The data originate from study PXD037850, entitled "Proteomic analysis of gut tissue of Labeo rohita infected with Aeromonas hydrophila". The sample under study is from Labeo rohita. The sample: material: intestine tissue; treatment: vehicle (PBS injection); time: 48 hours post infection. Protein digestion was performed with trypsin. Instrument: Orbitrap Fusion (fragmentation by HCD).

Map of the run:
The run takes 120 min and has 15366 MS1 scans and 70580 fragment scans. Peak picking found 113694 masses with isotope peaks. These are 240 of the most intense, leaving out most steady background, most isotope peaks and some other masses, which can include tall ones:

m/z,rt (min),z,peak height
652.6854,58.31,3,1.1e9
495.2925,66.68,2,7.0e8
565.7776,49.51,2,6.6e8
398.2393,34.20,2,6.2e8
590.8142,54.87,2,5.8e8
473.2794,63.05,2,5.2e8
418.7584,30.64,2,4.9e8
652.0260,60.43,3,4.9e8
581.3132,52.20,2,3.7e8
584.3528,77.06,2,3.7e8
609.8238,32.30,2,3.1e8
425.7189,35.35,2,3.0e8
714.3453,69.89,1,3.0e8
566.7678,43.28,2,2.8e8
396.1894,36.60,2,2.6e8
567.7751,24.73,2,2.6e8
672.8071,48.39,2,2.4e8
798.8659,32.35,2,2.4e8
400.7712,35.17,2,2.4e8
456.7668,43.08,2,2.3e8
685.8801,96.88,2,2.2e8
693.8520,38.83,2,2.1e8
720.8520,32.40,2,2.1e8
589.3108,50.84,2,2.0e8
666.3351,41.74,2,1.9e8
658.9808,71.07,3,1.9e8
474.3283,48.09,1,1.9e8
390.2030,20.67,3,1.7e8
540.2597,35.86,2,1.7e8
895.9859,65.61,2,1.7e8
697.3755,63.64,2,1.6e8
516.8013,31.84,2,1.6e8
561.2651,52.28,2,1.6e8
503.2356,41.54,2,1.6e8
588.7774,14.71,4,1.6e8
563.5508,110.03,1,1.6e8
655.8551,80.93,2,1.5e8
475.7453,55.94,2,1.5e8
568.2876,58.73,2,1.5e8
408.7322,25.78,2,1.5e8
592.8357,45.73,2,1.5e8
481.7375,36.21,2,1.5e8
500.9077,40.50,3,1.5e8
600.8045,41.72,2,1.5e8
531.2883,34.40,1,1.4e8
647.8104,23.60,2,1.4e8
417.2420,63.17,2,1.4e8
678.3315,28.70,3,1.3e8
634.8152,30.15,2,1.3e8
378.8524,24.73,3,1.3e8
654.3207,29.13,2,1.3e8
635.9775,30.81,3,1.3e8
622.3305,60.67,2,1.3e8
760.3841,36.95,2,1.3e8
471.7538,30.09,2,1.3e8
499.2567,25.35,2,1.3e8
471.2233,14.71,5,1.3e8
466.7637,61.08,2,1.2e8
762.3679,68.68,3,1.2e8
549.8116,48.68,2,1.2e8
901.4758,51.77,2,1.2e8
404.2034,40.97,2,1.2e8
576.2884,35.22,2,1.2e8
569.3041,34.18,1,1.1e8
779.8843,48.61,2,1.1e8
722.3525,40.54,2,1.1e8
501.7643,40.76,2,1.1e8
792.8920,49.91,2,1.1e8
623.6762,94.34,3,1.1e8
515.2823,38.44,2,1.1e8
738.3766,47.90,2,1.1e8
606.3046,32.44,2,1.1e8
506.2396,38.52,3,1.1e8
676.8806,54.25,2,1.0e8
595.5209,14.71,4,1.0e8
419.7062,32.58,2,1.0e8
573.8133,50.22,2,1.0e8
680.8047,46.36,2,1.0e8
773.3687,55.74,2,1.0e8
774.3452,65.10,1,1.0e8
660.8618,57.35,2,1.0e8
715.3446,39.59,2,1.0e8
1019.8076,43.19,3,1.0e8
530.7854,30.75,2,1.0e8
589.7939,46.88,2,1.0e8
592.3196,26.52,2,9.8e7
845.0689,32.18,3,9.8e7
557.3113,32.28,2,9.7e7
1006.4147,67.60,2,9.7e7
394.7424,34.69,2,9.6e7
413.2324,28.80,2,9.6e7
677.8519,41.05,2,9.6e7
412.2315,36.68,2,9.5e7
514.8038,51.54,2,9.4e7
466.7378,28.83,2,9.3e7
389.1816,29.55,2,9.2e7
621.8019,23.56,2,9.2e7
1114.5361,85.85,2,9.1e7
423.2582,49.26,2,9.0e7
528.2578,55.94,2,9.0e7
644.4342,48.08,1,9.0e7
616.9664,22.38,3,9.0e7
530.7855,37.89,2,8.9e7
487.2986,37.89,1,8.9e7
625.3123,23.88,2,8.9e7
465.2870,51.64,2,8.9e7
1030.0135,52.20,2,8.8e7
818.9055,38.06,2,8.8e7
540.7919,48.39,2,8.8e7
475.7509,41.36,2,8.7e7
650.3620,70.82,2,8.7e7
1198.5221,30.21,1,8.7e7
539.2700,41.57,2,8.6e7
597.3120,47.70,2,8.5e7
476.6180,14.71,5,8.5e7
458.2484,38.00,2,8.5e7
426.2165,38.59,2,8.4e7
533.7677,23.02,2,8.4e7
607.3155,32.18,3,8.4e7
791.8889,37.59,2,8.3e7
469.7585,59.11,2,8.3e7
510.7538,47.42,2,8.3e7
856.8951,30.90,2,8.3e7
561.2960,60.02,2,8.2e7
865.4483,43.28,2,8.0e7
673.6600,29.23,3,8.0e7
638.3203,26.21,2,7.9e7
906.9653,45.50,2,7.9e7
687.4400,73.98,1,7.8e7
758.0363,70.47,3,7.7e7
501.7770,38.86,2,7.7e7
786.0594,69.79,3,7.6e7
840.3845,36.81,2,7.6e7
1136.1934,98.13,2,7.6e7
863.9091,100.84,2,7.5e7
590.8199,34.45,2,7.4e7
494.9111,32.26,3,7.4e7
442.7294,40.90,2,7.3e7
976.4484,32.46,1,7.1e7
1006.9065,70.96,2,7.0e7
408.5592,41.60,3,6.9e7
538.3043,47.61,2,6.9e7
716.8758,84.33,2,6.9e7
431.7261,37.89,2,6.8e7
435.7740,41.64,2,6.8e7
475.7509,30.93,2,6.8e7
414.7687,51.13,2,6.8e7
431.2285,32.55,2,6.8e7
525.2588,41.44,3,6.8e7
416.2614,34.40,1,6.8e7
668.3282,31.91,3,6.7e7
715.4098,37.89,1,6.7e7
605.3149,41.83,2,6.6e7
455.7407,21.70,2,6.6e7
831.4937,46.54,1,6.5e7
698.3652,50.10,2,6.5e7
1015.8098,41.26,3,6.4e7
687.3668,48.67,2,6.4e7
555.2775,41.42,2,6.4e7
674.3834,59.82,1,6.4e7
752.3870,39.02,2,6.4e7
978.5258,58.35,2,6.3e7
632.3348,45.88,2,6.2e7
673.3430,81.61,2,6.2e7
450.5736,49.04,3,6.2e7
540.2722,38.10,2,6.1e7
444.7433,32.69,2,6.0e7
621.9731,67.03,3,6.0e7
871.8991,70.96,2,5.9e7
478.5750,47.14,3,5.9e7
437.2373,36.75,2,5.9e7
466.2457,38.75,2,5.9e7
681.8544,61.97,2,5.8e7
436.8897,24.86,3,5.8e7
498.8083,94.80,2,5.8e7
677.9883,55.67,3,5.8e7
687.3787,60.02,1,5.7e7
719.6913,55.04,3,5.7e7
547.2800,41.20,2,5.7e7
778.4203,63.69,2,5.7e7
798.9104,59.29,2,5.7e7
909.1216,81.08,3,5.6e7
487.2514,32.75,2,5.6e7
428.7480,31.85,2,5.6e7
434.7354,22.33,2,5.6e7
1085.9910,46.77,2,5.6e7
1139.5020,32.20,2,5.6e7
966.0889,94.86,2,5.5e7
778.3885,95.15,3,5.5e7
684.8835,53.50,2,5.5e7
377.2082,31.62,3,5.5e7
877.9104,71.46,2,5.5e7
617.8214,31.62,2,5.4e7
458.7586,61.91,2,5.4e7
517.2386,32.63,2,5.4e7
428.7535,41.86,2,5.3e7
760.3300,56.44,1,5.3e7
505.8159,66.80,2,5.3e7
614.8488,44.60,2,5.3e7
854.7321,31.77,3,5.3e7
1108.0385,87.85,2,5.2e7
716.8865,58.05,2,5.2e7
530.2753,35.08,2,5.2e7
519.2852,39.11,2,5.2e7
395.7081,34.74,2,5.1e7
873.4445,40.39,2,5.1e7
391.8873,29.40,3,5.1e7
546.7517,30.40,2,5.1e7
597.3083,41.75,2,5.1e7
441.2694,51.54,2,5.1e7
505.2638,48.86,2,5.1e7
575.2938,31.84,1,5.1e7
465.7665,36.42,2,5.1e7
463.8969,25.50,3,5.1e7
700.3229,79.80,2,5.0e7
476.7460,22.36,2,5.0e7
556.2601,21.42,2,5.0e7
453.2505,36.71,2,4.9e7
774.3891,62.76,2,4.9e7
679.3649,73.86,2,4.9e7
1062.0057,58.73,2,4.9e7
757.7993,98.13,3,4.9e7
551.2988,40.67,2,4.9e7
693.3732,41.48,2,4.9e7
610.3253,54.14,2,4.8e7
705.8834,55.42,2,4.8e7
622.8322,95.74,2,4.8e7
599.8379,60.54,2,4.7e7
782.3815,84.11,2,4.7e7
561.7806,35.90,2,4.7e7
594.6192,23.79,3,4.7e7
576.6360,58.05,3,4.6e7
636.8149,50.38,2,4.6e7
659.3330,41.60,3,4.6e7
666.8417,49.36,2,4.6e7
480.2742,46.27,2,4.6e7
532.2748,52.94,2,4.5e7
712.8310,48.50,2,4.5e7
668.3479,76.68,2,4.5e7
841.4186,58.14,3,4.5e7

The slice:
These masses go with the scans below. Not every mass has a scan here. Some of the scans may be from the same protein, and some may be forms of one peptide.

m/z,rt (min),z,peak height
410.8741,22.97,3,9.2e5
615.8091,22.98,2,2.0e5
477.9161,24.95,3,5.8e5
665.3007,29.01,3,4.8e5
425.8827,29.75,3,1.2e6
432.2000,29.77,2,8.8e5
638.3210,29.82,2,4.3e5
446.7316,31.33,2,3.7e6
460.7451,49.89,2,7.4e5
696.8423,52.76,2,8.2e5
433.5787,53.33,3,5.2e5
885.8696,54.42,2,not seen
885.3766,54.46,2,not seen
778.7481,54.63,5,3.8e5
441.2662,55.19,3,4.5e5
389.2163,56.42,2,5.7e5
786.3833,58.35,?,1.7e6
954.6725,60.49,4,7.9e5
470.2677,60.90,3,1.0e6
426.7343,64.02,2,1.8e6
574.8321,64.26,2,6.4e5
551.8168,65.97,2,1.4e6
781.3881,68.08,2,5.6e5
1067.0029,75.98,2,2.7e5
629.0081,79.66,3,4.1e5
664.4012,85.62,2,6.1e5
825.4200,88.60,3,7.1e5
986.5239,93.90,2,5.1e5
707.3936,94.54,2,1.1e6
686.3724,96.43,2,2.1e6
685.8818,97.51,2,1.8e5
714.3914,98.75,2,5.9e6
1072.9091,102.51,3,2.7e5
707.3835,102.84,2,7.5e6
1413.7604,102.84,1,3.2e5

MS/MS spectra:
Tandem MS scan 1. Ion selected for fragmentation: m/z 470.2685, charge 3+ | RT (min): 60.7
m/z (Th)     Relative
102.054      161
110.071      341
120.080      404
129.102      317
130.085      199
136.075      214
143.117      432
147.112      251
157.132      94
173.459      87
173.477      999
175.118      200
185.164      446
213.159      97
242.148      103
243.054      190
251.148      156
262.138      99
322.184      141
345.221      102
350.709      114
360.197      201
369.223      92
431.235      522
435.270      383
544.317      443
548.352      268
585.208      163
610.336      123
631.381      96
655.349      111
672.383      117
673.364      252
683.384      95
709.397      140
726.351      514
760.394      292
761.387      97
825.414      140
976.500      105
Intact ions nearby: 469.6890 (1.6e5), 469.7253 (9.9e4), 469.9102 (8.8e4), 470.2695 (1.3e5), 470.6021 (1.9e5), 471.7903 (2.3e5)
Call: HLLALTSELANAR - near certain, 99%
Peak assignments:
mz,ion
431.24,y4
544.32,y5
435.27,b4
110.07,immonium H
760.39,y7
548.35,b5
673.36,y6
360.20,y3
175.12,y1
102.05,immonium E
251.15,b2
655.35,y6-H2O
631.38,b6-H2O

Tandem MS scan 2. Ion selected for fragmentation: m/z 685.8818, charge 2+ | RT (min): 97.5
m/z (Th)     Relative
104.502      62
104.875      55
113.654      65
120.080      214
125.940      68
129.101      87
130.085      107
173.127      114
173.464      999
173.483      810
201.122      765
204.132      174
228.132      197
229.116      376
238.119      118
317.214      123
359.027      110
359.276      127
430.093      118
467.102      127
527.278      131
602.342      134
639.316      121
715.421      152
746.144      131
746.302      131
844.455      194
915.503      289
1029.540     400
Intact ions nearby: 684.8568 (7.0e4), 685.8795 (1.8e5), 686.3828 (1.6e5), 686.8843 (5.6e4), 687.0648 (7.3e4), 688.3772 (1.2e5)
Call: DLLNAELGDILGK - near certain, 99%
Peak assignments:
mz,ion
201.12,a2
1029.54,y10
229.12,b2
915.50,y9
228.13,internal-LN
844.46,y8
204.13,y2
715.42,y7
602.34,y6
527.28,b5
317.21,y3
130.09,y1-NH3
129.10,y1-H2O

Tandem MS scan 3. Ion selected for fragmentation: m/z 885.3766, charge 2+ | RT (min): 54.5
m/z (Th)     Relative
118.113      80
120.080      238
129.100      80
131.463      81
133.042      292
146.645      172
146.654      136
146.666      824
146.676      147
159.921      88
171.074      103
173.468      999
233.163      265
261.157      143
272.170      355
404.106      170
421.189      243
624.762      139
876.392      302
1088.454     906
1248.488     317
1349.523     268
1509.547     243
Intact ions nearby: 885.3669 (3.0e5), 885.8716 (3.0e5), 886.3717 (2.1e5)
Call: FLC[+57.0215]TC[+57.0215]PDC[+57.0215]DETVPR - very likely, 85% or something unlisted - long shot, 15%
Peak assignments:
mz,ion
1088.45,y9
272.17,y2
1248.49,y10
876.39,y7
133.04,immonium C(cam)
1349.52,y11
233.16,a2
421.19,b3
1509.55,y12
120.08,immonium F
261.16,b2
624.76,y10++

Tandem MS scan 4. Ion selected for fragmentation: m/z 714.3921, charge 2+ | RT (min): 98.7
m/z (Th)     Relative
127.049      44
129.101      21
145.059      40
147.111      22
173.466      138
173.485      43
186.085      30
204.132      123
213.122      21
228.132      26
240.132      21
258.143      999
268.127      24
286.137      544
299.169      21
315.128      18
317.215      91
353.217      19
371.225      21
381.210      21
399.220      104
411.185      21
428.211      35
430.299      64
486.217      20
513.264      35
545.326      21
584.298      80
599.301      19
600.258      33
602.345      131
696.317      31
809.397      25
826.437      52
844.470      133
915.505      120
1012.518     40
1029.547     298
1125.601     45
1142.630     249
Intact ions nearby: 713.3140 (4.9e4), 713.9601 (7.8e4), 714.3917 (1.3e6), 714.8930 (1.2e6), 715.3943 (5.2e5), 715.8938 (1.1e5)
Call: [+57.0215]-DLLNAELGDILGK - toss-up, 40% or D[+57.0215]LLNAELGDILGK - long shot, 20% or something unlisted - toss-up, 40%
The site of the modification is ambiguous.
Peak assignments (best match):
mz,ion
258.14,a2
286.14,b2
1029.55,y10
1142.63,y11
844.47,y8
602.35,y6
204.13,y2
915.51,y9
399.22,b3
317.22,y3
584.30,b5
430.30,y4
1125.60,y11-NH3
1012.52,y10-NH3
145.06,a1
513.26,b4
428.21,internal-LNAE
696.32,b6-NH3
186.09,internal-NA
228.13,internal-LN
809.40,b7-NH3
268.13,b2-H2O
147.11,y1
129.10,y1-H2O
545.33,y5
381.21,b3-H2O
371.23,a3
299.17,internal-LNA
315.13,internal-NAE

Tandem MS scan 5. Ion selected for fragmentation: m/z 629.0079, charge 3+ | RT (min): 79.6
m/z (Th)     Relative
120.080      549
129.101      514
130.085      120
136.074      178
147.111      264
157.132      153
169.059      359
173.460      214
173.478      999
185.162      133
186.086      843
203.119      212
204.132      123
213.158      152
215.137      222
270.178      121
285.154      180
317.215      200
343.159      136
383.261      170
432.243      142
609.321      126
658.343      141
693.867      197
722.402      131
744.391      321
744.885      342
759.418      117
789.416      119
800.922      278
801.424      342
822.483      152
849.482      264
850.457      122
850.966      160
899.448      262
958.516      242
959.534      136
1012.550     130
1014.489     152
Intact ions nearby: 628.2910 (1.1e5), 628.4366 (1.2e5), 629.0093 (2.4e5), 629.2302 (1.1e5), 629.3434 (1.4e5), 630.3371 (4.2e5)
Call: GQVLTADELHVLYEGIK - near certain, 99%
Peak assignments:
mz,ion
186.09,b2
129.10,y1-H2O
169.06,b2-NH3
801.42,y14++ isotope
744.89,y13++ isotope
744.39,y13++
800.92,y14++
147.11,y1
958.52,y8
317.22,y3
693.87,y12++
285.15,b3
136.07,immonium Y
850.97,y15++ isotope
658.34,y11++
722.40,y6
609.32,y5
850.46,y15++
130.09,y1-NH3

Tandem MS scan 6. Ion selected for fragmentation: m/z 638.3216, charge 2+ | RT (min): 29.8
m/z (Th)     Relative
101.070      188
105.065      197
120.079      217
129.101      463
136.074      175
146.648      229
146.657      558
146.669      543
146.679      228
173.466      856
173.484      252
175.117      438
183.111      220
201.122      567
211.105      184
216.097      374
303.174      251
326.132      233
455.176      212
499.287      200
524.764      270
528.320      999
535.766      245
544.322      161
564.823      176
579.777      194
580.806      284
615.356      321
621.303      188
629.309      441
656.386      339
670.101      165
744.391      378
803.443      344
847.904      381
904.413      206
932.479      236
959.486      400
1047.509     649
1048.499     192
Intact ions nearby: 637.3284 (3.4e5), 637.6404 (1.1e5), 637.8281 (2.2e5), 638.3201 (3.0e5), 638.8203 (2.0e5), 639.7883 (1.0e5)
Call: EVDEFQPQKR - near certain, 99%
Peak assignments:
mz,ion
528.32,y4
1047.51,y8
201.12,a2
629.31,precursor-H2O++
175.12,y1
803.44,y6
932.48,y7
326.13,b3-H2O
120.08,immonium F
455.18,b4-H2O
101.07,immonium Q
211.11,b2-H2O

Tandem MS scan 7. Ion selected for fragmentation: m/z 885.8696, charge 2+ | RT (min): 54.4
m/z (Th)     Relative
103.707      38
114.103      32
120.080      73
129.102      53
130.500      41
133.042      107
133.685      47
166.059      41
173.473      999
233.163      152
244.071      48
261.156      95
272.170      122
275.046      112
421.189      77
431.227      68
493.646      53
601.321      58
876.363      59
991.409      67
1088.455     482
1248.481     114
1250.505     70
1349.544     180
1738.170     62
Call: FLC[+57.0215]TC[+57.0215]PDC[+57.0215]DETVPR at M+1 - near certain, 99%
Peak assignments:
mz,ion
1088.46,y9
1349.54,y11
233.16,a2
272.17,y2
1248.48,y10
133.04,immonium C(cam)
261.16,b2
421.19,b3
120.08,immonium F
991.41,y8
876.36,precursor-H2O++
601.32,y5

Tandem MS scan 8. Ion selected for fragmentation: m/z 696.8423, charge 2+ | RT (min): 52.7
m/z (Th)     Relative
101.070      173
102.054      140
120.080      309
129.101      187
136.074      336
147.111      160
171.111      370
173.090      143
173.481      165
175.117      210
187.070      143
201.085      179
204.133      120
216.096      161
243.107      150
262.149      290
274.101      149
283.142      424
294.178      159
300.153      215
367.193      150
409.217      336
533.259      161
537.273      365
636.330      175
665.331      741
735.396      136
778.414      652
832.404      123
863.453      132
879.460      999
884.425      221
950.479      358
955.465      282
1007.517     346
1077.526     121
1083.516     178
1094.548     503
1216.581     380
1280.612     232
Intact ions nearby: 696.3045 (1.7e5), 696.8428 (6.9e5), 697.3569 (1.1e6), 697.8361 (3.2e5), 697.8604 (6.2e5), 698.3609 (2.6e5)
Call: AENQSQVDNIFK - near certain, 99%
Peak assignments:
mz,ion
950.48,y8
120.08,immonium F
129.10,y1-H2O
201.09,b2
636.33,y5
101.07,immonium Q
147.11,y1
294.18,y2
173.09,a2
102.05,immonium E
735.40,y6
863.45,y7
Probably co-isolated: LGESQTLQQFSR, 2+, precursor 697.36. Ions: b2 171.11, y1 175.12, y2 262.15, b3 300.15, y3 409.22, y4 537.27, y5 665.33, y6 778.41, y7 879.46, y8 1007.52, y9 1094.55, y11 1280.61

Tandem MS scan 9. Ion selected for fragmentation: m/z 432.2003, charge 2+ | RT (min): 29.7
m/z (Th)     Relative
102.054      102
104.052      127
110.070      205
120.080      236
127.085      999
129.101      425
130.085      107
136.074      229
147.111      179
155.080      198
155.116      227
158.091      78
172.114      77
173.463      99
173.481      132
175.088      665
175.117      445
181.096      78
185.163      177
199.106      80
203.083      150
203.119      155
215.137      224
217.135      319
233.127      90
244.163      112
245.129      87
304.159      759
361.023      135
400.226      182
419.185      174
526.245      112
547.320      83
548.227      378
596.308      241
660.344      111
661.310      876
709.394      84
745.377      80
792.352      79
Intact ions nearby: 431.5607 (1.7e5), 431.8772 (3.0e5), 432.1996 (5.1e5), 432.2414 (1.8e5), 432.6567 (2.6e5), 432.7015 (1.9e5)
Call: AMLEDER - near certain, 99%
Peak assignments:
mz,ion
661.31,y5
304.16,y2
175.09,a2
175.12,y1
548.23,y4
217.14,internal-ML-CO
419.19,y3
203.08,b2
104.05,immonium M
102.05,immonium E
245.13,internal-ML
792.35,y6
158.09,y1-NH3

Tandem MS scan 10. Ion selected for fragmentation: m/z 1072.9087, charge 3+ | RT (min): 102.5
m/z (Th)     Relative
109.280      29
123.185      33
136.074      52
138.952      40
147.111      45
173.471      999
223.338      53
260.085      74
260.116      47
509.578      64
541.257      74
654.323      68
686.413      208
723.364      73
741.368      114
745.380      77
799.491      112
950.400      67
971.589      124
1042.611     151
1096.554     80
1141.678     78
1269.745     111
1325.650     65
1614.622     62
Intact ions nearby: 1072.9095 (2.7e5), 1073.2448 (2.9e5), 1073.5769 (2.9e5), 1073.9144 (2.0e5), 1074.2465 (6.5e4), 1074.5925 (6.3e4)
Call: SGDAPITVNQLGTAYVSATTGAVATALGLNALAK - very likely, 90%
Peak assignments:
mz,ion
686.41,y7
1042.61,y11
971.59,y10
741.37,b8
799.49,y8
1269.75,y14
1096.55,b11
1141.68,y12
541.26,b6
260.09,b3
723.36,b8-H2O
1325.65,b14
136.07,immonium Y
147.11,y1

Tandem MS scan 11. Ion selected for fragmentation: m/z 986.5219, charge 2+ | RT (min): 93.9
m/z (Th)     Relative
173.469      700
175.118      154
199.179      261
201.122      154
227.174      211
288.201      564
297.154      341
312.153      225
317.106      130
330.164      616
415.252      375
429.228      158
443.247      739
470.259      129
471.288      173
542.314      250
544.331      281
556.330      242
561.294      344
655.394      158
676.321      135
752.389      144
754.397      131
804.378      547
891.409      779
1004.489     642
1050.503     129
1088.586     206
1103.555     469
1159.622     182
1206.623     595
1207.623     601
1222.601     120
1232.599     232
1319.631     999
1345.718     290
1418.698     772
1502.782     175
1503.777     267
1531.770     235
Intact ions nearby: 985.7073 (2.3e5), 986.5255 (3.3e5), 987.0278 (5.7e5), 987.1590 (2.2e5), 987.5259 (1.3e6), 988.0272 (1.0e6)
Call: LIGADPAQPIEYLSEISR - toss-up, 60% or something unlisted - toss-up, 40%
Peak assignments:
mz,ion
1207.62,y10 isotope
1206.62,y10
1503.78,y13 isotope
199.18,a2
227.17,b2
1502.78,y13
175.12,y1
470.26,b5

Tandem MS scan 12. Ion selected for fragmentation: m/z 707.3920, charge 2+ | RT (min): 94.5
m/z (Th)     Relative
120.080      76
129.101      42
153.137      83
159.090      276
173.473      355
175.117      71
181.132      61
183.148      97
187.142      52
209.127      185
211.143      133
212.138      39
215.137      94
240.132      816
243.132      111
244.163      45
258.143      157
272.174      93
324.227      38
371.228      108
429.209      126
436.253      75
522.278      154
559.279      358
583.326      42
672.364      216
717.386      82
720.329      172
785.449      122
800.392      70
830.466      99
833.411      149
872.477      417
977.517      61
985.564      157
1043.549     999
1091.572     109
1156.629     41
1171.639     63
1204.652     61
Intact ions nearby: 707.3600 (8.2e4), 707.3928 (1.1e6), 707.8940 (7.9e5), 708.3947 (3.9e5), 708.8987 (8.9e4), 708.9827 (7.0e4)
Call: LEWLSLLPSAER - near certain, 99%
Peak assignments:
mz,ion
872.48,y8
559.28,y5
159.09,immonium W
672.36,y6
985.56,y9
429.21,b3
785.45,y7
243.13,b2
215.14,a2
175.12,y1
1171.64,y10
324.23,internal-LLP

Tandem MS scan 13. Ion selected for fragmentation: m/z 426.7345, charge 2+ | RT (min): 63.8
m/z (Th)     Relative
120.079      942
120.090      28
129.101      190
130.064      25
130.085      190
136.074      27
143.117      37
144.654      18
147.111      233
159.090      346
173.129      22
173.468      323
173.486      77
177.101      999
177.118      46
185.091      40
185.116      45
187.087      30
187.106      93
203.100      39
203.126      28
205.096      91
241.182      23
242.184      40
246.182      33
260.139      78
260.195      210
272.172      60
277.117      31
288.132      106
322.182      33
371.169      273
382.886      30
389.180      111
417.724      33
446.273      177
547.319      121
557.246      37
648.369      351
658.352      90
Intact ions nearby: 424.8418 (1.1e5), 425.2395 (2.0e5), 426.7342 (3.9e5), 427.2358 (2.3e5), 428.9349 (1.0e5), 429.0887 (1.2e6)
Call: GFTTWLK - near certain, 99%
Peak assignments:
mz,ion
177.10,a2
120.08,immonium F
648.37,y5
159.09,immonium W
147.11,y1
260.20,y2
130.09,y1-NH3
129.10,y1-H2O
446.27,y3
547.32,y4
389.18,b4-H2O
288.13,b3-H2O
205.10,b2
185.09,internal-TT-H2O
242.18,y2-H2O
203.10,internal-TT
417.72,precursor-H2O++
187.09,b2-H2O

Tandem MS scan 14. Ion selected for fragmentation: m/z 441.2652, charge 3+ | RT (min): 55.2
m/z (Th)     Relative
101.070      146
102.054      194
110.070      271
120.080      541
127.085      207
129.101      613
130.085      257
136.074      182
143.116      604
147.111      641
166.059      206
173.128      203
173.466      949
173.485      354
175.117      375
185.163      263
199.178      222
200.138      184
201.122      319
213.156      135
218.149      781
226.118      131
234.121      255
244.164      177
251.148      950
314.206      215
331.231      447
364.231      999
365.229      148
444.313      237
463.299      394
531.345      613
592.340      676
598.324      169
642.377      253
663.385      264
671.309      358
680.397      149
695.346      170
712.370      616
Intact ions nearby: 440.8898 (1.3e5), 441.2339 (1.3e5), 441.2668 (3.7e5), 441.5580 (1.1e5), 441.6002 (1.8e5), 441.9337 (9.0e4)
Call: IHLVEAQSLIAK - near certain, 99%
Peak assignments:
mz,ion
364.23,b3
251.15,b2
218.15,y2
592.34,b5
147.11,y1
129.10,y1-H2O
531.35,y5
331.23,y3
463.30,b4
201.12,y2-NH3
110.07,immonium H
185.16,internal-LV-CO
130.09,y1-NH3
642.38,y6-NH3
444.31,y4
314.21,y3-NH3
102.05,immonium E
200.14,y2-H2O
101.07,immonium Q
213.16,internal-LV

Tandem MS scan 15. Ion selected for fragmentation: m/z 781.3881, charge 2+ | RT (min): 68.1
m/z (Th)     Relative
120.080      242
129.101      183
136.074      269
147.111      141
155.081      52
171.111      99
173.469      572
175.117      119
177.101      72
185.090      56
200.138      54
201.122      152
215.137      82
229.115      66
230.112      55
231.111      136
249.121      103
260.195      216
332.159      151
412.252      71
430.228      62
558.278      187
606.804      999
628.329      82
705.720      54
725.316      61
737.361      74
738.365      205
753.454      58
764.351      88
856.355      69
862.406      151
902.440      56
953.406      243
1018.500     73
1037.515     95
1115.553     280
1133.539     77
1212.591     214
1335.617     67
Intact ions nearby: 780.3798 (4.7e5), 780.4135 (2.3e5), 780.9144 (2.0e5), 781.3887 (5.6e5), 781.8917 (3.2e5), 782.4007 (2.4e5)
Call: FTTPPGVSGDDLDLK - near certain, 99%
Peak assignments:
mz,ion
606.80,y12++
1115.55,y11
120.08,immonium F
260.20,y2
1212.59,y12
558.28,y11++
129.10,y1-H2O
201.12,internal-DL-CO
862.41,y8
332.16,b3-H2O
147.11,y1
231.11,b2-H2O
249.12,b2
1018.50,y10
229.12,internal-DL
155.08,internal-PG

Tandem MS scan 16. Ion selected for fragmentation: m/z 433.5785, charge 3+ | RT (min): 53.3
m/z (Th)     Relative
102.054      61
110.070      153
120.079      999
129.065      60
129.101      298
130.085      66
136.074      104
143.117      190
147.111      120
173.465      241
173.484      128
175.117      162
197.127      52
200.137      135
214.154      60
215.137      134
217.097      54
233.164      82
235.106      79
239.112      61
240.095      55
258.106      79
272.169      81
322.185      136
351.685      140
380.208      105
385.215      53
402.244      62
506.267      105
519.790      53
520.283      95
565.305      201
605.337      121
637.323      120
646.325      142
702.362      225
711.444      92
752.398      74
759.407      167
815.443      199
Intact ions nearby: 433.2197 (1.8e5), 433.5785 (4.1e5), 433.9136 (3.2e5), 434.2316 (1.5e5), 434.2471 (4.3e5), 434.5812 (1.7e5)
Call: LEQILHYNIR - near certain, 99%
Peak assignments:
mz,ion
702.36,y5
565.31,y4
815.44,y6
175.12,y1
110.07,immonium H
351.69,y5++
215.14,a2
506.27,b8++
136.07,immonium Y
520.28,y8-NH3++
402.24,y3
102.05,immonium E
385.22,y3-NH3

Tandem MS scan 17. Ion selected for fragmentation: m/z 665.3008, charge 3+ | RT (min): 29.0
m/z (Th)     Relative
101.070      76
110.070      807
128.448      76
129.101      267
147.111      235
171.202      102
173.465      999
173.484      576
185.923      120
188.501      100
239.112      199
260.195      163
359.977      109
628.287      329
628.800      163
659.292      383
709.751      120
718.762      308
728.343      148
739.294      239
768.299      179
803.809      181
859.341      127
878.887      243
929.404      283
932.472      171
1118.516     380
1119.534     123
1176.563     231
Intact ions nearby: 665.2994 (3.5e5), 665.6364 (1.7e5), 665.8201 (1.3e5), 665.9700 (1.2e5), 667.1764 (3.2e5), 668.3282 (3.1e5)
Call: HTDADAQHGEGSDDVAQLK - near certain, 99%
Peak assignments:
mz,ion
110.07,immonium H
659.29,precursor-H2O+++
1118.52,y11
628.29,y12++
718.76,b14++
129.10,y1-H2O
739.29,b7
147.11,y1
239.11,b2
803.81,b16++
768.30,b15++
932.47,y9
260.20,y2
709.75,b14-H2O++
101.07,immonium Q

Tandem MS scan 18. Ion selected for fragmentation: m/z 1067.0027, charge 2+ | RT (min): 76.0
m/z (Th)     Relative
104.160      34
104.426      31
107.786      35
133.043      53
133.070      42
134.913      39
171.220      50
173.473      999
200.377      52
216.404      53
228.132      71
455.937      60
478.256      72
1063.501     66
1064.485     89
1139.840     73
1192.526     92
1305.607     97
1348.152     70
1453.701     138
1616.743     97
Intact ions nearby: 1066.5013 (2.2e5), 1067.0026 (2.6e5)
Call: VQSAMYFLENEQDVTTTR at M+1 - very likely, 90%
Peak assignments:
mz,ion
1305.61,y11
1192.53,y10
478.26,y4
228.13,b2
1063.50,y9

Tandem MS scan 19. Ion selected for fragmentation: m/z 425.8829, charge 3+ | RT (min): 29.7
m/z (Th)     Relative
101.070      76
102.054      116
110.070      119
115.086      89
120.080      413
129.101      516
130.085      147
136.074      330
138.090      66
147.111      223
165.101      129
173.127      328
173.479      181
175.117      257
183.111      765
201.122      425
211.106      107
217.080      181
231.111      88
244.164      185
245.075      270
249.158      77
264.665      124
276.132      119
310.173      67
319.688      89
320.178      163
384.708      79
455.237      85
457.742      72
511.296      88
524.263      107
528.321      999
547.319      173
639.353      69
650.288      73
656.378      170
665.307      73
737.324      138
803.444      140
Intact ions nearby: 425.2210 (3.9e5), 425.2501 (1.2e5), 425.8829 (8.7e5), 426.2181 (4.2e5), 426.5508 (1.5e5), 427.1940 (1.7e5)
Same neutral mass as scan 6, at another charge and at about the same time. Shared peaks include scan 6's y1, y4 and y6.
Call: EVDEFQPQKR - near certain, 99%
Peak assignments:
mz,ion
528.32,y4
201.12,a2
120.08,immonium F
245.08,internal-DE
175.12,y1
217.08,internal-DE-CO
656.38,y5
320.18,y5-NH3++
803.44,y6
264.67,y4++
276.13,internal-FQ
102.05,a1
524.26,y8++
211.11,b2-H2O
511.30,y4-NH3
101.07,immonium Q
457.74,y7-H2O++
639.35,y5-NH3

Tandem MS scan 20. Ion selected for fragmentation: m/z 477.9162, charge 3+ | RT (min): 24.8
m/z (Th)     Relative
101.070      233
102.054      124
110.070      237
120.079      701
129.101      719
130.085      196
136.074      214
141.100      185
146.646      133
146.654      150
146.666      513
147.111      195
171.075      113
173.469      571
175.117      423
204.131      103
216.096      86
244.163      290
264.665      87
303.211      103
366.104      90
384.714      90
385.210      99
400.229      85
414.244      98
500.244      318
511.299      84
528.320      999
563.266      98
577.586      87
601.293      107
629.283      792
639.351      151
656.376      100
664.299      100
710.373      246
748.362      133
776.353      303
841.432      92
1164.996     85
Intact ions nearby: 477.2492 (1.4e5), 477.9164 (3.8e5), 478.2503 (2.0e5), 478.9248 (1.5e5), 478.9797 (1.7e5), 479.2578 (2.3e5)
Compared with scan 19, this peptide measures about 156.10 Da heavier. The peaks in common include scan 19's y1, y4, y4++ and y5.
Call: REVDEFQPQKR - near certain, 99%
Peak assignments:
mz,ion
528.32,y4
629.28,b5
120.08,immonium F
175.12,y1
500.24,b4
776.35,b6
101.07,immonium Q
639.35,y5-NH3
102.05,immonium E
601.29,a5
303.21,y2
656.38,y5
414.24,y3-NH3
264.67,y4++
511.30,y4-NH3

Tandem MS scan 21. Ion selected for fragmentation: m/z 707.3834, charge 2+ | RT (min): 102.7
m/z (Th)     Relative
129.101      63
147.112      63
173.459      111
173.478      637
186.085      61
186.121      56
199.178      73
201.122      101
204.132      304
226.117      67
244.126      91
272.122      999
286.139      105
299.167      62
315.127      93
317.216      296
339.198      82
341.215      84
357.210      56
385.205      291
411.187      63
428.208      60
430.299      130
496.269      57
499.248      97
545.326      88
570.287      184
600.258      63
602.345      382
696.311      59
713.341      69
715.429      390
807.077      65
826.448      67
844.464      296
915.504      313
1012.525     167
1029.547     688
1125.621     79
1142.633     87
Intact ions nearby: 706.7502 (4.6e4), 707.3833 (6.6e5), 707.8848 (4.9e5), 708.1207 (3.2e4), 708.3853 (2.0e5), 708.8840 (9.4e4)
Against scan 2, this peptide measures about 43.00 Da heavier. The peaks in common include that scan's y2, y3, y6, y7, y8, y9 and y10. Shifted by that mass: that scan's b2 to 272.12, b5 to 570.29.
Call: [+43.0058]-DLLNAELGDILGK - very likely, 90%
Peak assignments:
mz,ion
272.12,b2
1029.55,y10
715.43,y7
602.35,y6
915.50,y9
204.13,y2
317.22,y3
844.46,y8
385.21,b3
570.29,b5
1012.53,y10-NH3
430.30,y4
286.14,internal-LGD
499.25,b4
315.13,internal-NAE
244.13,a2
545.33,y5
1142.63,y11
341.22,internal-LLN
129.10,y1-H2O
147.11,y1
299.17,internal-LNA
186.09,internal-NA
428.21,internal-LNAE
186.12,y2-H2O
357.21,a3

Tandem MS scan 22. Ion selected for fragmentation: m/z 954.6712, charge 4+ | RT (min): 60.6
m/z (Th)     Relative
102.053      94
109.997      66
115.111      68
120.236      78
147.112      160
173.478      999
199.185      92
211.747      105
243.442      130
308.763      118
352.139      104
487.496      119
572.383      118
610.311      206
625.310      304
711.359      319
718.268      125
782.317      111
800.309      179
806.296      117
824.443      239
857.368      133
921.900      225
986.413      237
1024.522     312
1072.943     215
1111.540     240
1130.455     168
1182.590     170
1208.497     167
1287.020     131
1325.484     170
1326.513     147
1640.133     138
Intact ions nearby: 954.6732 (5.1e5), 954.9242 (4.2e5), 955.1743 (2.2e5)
Call: VMSAHVPEPVHGENDNEEGDDSSAEASAELTSAAAYK at M+1 - very likely, 85% or something unlisted - long shot, 15%
Peak assignments:
mz,ion
711.36,y7
1024.52,y10
625.31,b6
1111.54,y11
824.44,y8
986.41,b18++
921.90,b17++
610.31,y6
1182.59,y12
1208.50,b23-NH3++
147.11,y1
857.37,b16++
102.05,immonium E

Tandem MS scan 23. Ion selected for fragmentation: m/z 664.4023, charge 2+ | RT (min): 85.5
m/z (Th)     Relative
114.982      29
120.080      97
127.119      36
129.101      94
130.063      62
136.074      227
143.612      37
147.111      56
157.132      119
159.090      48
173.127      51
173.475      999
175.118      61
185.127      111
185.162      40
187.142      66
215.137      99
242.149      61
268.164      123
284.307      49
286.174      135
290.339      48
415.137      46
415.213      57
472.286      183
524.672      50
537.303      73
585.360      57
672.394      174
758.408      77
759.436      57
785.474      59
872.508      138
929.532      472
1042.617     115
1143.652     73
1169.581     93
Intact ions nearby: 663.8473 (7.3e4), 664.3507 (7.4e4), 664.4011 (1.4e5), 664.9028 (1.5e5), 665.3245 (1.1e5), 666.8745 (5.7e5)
Call: ALTLGSLSIPLSR - near certain, 99%
Peak assignments:
mz,ion
929.53,y9
472.29,y4
672.39,y6
872.51,y8
286.17,b3
268.16,b3-H2O
157.13,a2
1042.62,y10
185.13,b2
215.14,internal-LT
1143.65,y11
187.14,internal-LT-CO
175.12,y1
785.47,y7
585.36,y5

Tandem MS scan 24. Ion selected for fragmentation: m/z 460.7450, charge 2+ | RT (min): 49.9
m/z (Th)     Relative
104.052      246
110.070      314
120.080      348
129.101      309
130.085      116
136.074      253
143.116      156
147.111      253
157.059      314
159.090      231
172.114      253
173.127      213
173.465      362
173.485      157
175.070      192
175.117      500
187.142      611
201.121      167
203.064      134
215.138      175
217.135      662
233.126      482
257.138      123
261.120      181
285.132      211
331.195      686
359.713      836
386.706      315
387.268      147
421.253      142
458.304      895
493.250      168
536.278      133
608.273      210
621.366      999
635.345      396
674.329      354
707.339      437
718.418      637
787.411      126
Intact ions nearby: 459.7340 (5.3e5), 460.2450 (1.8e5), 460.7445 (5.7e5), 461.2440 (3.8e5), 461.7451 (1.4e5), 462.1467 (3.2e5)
Call: SDPYAVLR - near certain, 99%
Peak assignments:
mz,ion
621.37,y5
458.30,y4
359.71,y6++
718.42,y6
175.12,y1
136.07,immonium Y
175.07,a2
387.27,y3
203.06,b2

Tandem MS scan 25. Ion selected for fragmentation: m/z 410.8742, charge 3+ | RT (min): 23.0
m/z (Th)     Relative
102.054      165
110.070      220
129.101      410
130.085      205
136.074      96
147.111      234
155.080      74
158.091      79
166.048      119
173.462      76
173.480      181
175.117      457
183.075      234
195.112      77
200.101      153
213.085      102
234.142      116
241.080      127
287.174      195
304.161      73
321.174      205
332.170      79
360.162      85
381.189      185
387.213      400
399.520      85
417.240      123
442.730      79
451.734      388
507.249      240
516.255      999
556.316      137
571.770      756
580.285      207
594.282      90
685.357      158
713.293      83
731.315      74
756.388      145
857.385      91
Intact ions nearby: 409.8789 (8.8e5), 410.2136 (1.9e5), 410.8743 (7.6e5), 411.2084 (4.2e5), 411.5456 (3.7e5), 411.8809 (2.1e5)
Call: AQEEAERLER - near certain, 99%
Peak assignments:
mz,ion
516.26,y8++
571.77,y9-NH3++
175.12,y1
387.21,y6++
451.73,y7++
507.25,y8-H2O++
183.08,b2-NH3
580.29,y9++
287.17,y4++
102.05,immonium E
685.36,y5-NH3
200.10,b2
756.39,y6-NH3
556.32,y4-NH3
417.24,y3
442.73,y7-H2O++
158.09,y1-NH3
304.16,y2

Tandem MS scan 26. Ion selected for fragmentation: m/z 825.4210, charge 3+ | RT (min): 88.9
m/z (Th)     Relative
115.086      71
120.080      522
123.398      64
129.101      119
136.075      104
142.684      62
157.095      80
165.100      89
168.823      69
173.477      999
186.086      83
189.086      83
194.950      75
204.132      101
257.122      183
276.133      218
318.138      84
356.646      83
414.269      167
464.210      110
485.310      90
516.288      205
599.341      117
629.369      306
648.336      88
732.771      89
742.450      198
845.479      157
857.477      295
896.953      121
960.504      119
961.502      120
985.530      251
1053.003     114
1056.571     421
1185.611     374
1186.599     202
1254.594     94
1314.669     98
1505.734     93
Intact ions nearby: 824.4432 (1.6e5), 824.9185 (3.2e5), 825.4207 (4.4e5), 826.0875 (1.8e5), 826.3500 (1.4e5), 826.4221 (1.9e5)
Call: AANLYASHPEAEFLDFVNAPIGK - very likely, 90%
Peak assignments:
mz,ion
120.08,immonium F
1056.57,y10-NH3
257.12,b3
414.27,y4
845.48,y8
961.50,y9 isotope
960.50,y9
129.10,y1-H2O
599.34,y6
1053.00,y19++
136.08,immonium Y
204.13,y2
1254.59,b12
485.31,y5
115.09,a2

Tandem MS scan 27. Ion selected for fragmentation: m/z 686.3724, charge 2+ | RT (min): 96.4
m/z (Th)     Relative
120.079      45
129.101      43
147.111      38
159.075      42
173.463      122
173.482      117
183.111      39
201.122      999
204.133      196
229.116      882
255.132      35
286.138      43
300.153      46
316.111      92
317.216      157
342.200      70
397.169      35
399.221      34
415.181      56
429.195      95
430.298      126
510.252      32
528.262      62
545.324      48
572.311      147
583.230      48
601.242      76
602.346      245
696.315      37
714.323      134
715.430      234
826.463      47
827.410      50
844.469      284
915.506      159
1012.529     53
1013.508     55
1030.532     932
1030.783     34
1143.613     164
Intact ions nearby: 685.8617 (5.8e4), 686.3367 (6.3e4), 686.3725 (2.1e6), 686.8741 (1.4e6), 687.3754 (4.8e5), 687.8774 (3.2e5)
Against scan 2, the neutral mass is about 0.98 Da heavier. Shared peaks include that scan's b2, y2, y3, y6, y7, y8 and y9. Shifted by that mass: scan 2's b5 to 528.26, y10 to 1030.53.
Call: DLLN[+0.9840]AELGDILGK - near certain, 99%
Peak assignments:
mz,ion
201.12,a2
1030.53,y10
229.12,b2
844.47,y8
602.35,y6
715.43,y7
204.13,y2
1143.61,y11
915.51,y9
317.22,y3
572.31,y11++
430.30,y4
429.20,internal-LN[+0.9840]AE
316.11,internal-N[+0.9840]AE
342.20,b3
528.26,b5
415.18,internal-ELGD
1013.51,y10-NH3
1012.53,y10-H2O
827.41,b8
545.32,y5
826.46,y8-H2O
300.15,internal-LN[+0.9840]A
129.10,y1-H2O
286.14,internal-LGD
147.11,y1
399.22,internal-LGDI
510.25,b5-H2O

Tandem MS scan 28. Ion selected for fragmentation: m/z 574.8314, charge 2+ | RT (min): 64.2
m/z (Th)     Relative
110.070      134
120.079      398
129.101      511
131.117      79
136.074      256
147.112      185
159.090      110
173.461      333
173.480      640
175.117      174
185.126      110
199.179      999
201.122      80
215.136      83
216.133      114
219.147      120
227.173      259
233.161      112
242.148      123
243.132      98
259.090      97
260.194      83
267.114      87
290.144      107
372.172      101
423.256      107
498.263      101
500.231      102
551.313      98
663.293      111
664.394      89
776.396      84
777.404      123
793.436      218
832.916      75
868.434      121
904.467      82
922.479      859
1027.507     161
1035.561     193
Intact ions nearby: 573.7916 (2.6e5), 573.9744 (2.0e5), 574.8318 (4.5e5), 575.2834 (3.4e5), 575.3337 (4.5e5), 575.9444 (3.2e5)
Call: IIEEIQYLK - near certain, 99%
Peak assignments:
mz,ion
199.18,a2
922.48,y7
129.10,y1-H2O
227.17,b2
136.07,immonium Y
793.44,y6
1035.56,y8
147.11,y1
242.15,internal-IQ
423.26,y3
500.23,internal-EEIQ
372.17,internal-IEE
243.13,internal-IE
551.31,y4
259.09,internal-EE
664.39,y5
260.19,y2
215.14,internal-IE-CO
904.47,y7-H2O

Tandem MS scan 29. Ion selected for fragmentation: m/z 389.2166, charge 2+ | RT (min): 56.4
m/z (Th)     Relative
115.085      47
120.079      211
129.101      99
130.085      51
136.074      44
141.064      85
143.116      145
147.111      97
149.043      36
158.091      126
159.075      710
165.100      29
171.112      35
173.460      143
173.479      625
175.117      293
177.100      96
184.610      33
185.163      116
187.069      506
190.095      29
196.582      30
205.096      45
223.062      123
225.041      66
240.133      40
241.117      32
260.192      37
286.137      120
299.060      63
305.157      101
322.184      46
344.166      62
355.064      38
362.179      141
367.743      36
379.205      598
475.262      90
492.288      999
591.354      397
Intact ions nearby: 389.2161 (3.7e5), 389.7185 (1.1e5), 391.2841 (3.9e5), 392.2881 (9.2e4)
Call: DAVLGFR - near certain, 99%
Peak assignments:
mz,ion
492.29,y4
159.08,a2
379.21,y3
187.07,b2
591.35,y5
175.12,y1
120.08,immonium F
143.12,internal-AV-CO
362.18,y3-NH3
158.09,y1-NH3
286.14,b3
305.16,y2-NH3
177.10,internal-GF-CO
475.26,y4-NH3
322.18,y2
205.10,internal-GF
171.11,internal-AV

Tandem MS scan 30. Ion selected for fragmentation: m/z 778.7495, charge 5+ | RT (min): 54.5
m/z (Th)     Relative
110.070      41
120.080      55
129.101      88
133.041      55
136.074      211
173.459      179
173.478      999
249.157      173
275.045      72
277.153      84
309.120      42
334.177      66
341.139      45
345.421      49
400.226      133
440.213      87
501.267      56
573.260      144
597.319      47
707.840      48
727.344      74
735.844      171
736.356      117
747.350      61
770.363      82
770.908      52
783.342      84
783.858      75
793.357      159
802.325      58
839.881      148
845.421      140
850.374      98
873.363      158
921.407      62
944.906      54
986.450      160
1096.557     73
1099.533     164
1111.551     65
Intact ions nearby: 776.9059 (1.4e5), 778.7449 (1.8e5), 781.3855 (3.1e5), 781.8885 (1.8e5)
Call: LYGIATAHAHC[+57.0215]PSGQNYC[+57.0215]STNN[+0.9840]GGC[+57.0215]THLC[+57.0215]LATPAGR at M+1 - very likely, 85% or something unlisted - long shot, 15%
Peak assignments:
mz,ion
136.07,immonium Y
249.16,a2
735.84,y14++
793.36,y15++
839.88,b16++
845.42,y8
400.23,y4
850.37,y16++
277.15,b2
334.18,b3
921.41,b17++
501.27,y5
133.04,immonium C(cam)
110.07,immonium H

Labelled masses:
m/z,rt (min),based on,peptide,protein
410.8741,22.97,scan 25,AQEEAERLER,Moesin (A0ABQ8MPR9)
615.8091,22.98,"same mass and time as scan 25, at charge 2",AQEEAERLER,Moesin (A0ABQ8MPR9)
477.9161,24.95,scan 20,REVDEFQPQKR,Nidogen-1 (A0A498LVN4)
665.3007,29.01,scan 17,HTDADAQHGEGSDDVAQLK,Thymocyte nuclear protein 1 (A0A498LMI2)
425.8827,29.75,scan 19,EVDEFQPQKR,Nidogen-1 (A0A498LVN4)
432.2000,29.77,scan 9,AMLEDER,Moesin (A0ABQ8MPR9)
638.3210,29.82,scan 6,EVDEFQPQKR,Nidogen-1 (A0A498LVN4)
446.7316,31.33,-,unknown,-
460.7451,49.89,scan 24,SDPYAVLR,Extended synaptotagmin-1-like protein (A0A498MXZ2)
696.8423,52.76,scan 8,AENQSQVDNIFK,Ictacalcin (A0ABQ8LXC8)
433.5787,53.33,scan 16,LEQILHYNIR,Extended synaptotagmin-1-like protein (A0A498MXZ2)
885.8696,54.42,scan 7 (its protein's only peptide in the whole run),FLC[+57.0215]TC[+57.0215]PDC[+57.0215]DETVPR at M+1,XIAP-associated factor 1 (A0ABQ8M0A9) (rests on one peptide)
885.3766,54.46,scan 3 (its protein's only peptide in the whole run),FLC[+57.0215]TC[+57.0215]PDC[+57.0215]DETVPR,XIAP-associated factor 1 (A0ABQ8M0A9) (rests on one peptide)
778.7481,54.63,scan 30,LYGIATAHAHC[+57.0215]PSGQNYC[+57.0215]STNN[+0.9840]GGC[+57.0215]THLC[+57.0215]LATPAGR at M+1,Nidogen-1 (A0A498LVN4)
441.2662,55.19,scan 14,IHLVEAQSLIAK,Extended synaptotagmin-1-like protein (A0A498MXZ2)
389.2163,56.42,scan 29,DAVLGFR,D-amino-acid oxidase (A0ABQ8MPU3)
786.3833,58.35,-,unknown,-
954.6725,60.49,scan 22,VMSAHVPEPVHGENDNEEGDDSSAEASAELTSAAAYK at M+1,Moesin (A0ABQ8MPR9)
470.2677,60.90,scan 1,HLLALTSELANAR,Moesin (A0ABQ8MPR9)
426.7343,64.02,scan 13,GFTTWLK,Moesin (A0ABQ8MPR9)
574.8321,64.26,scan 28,IIEEIQYLK,Cytochrome P450 2K1-like protein (A0A498MXE9)
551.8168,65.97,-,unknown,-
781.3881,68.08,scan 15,FTTPPGVSGDDLDLK,Cytochrome P450 2K1-like protein (A0A498MXE9)
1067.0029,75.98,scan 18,VQSAMYFLENEQDVTTTR at M+1,Extended synaptotagmin-1-like protein (A0A498MXZ2)
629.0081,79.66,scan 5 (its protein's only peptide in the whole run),GQVLTADELHVLYEGIK,pyridoxal kinase (A0ABQ8MF28) (rests on one peptide)
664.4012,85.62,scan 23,ALTLGSLSIPLSR,Extended synaptotagmin-1-like protein (A0A498MXZ2)
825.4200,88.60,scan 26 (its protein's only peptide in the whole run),AANLYASHPEAEFLDFVNAPIGK,"Hydroxyacid-oxoacid transhydrogenase, mitochondrial (A0A498NT75) (rests on one peptide)"
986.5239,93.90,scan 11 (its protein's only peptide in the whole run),LIGADPAQPIEYLSEISR (uncertain),"Inner nuclear membrane protein Man1 (A0ABQ8MTD9), if the peptide is right (rests on one peptide)"
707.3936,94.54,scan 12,LEWLSLLPSAER,Extended synaptotagmin-1-like protein (A0A498MXZ2)
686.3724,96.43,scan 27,DLLN[+0.9840]AELGDILGK,Ictacalcin (A0ABQ8LXC8)
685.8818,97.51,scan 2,DLLNAELGDILGK,Ictacalcin (A0ABQ8LXC8)
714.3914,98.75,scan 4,[+57.0215]-DLLNAELGDILGK (only a guess),"Ictacalcin (A0ABQ8LXC8), if the peptide is right"
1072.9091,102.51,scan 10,SGDAPITVNQLGTAYVSATTGAVATALGLNALAK,Serine/threonine-protein phosphatase (A0ABQ8M285)
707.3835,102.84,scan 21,[+43.0058]-DLLNAELGDILGK,Ictacalcin (A0ABQ8LXC8)
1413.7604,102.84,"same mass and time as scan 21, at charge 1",[+43.0058]-DLLNAELGDILGK,Ictacalcin (A0ABQ8LXC8)

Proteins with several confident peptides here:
- Scans 1, 9, 13, 22 and 25: 5 peptides of Moesin (H4Q32_003146, A0ABQ8MPR9). These scans cover residues 68-74, 359-365, 420-429, 505-541 and 561-573 of its 617 residues.
- Scans 2, 8, 21 and 27: 2 peptides of Ictacalcin (H4Q32_017649, A0ABQ8LXC8). These scans cover residues 156-180 of its 212 residues. Scan 4 may belong here too.
- Scans 6, 19, 20 and 30: 3 peptides of Nidogen-1 (ROHU_031438, A0A498LVN4). These scans cover residues 1106-1116 and 1119-1154 of its 1230 residues.
- Scans 12, 14, 16, 18, 23 and 24: 6 peptides of Extended synaptotagmin-1-like protein (ROHU_020352, A0A498MXZ2). These scans cover residues 86-103, 294-301, 385-396, 493-505, 594-605 and 720-729 of its 981 residues.
- Scans 15 and 28: 2 peptides of Cytochrome P450 2K1-like protein (ROHU_006305, A0A498MXE9). These scans cover residues 157-165 and 470-484 of its 504 residues.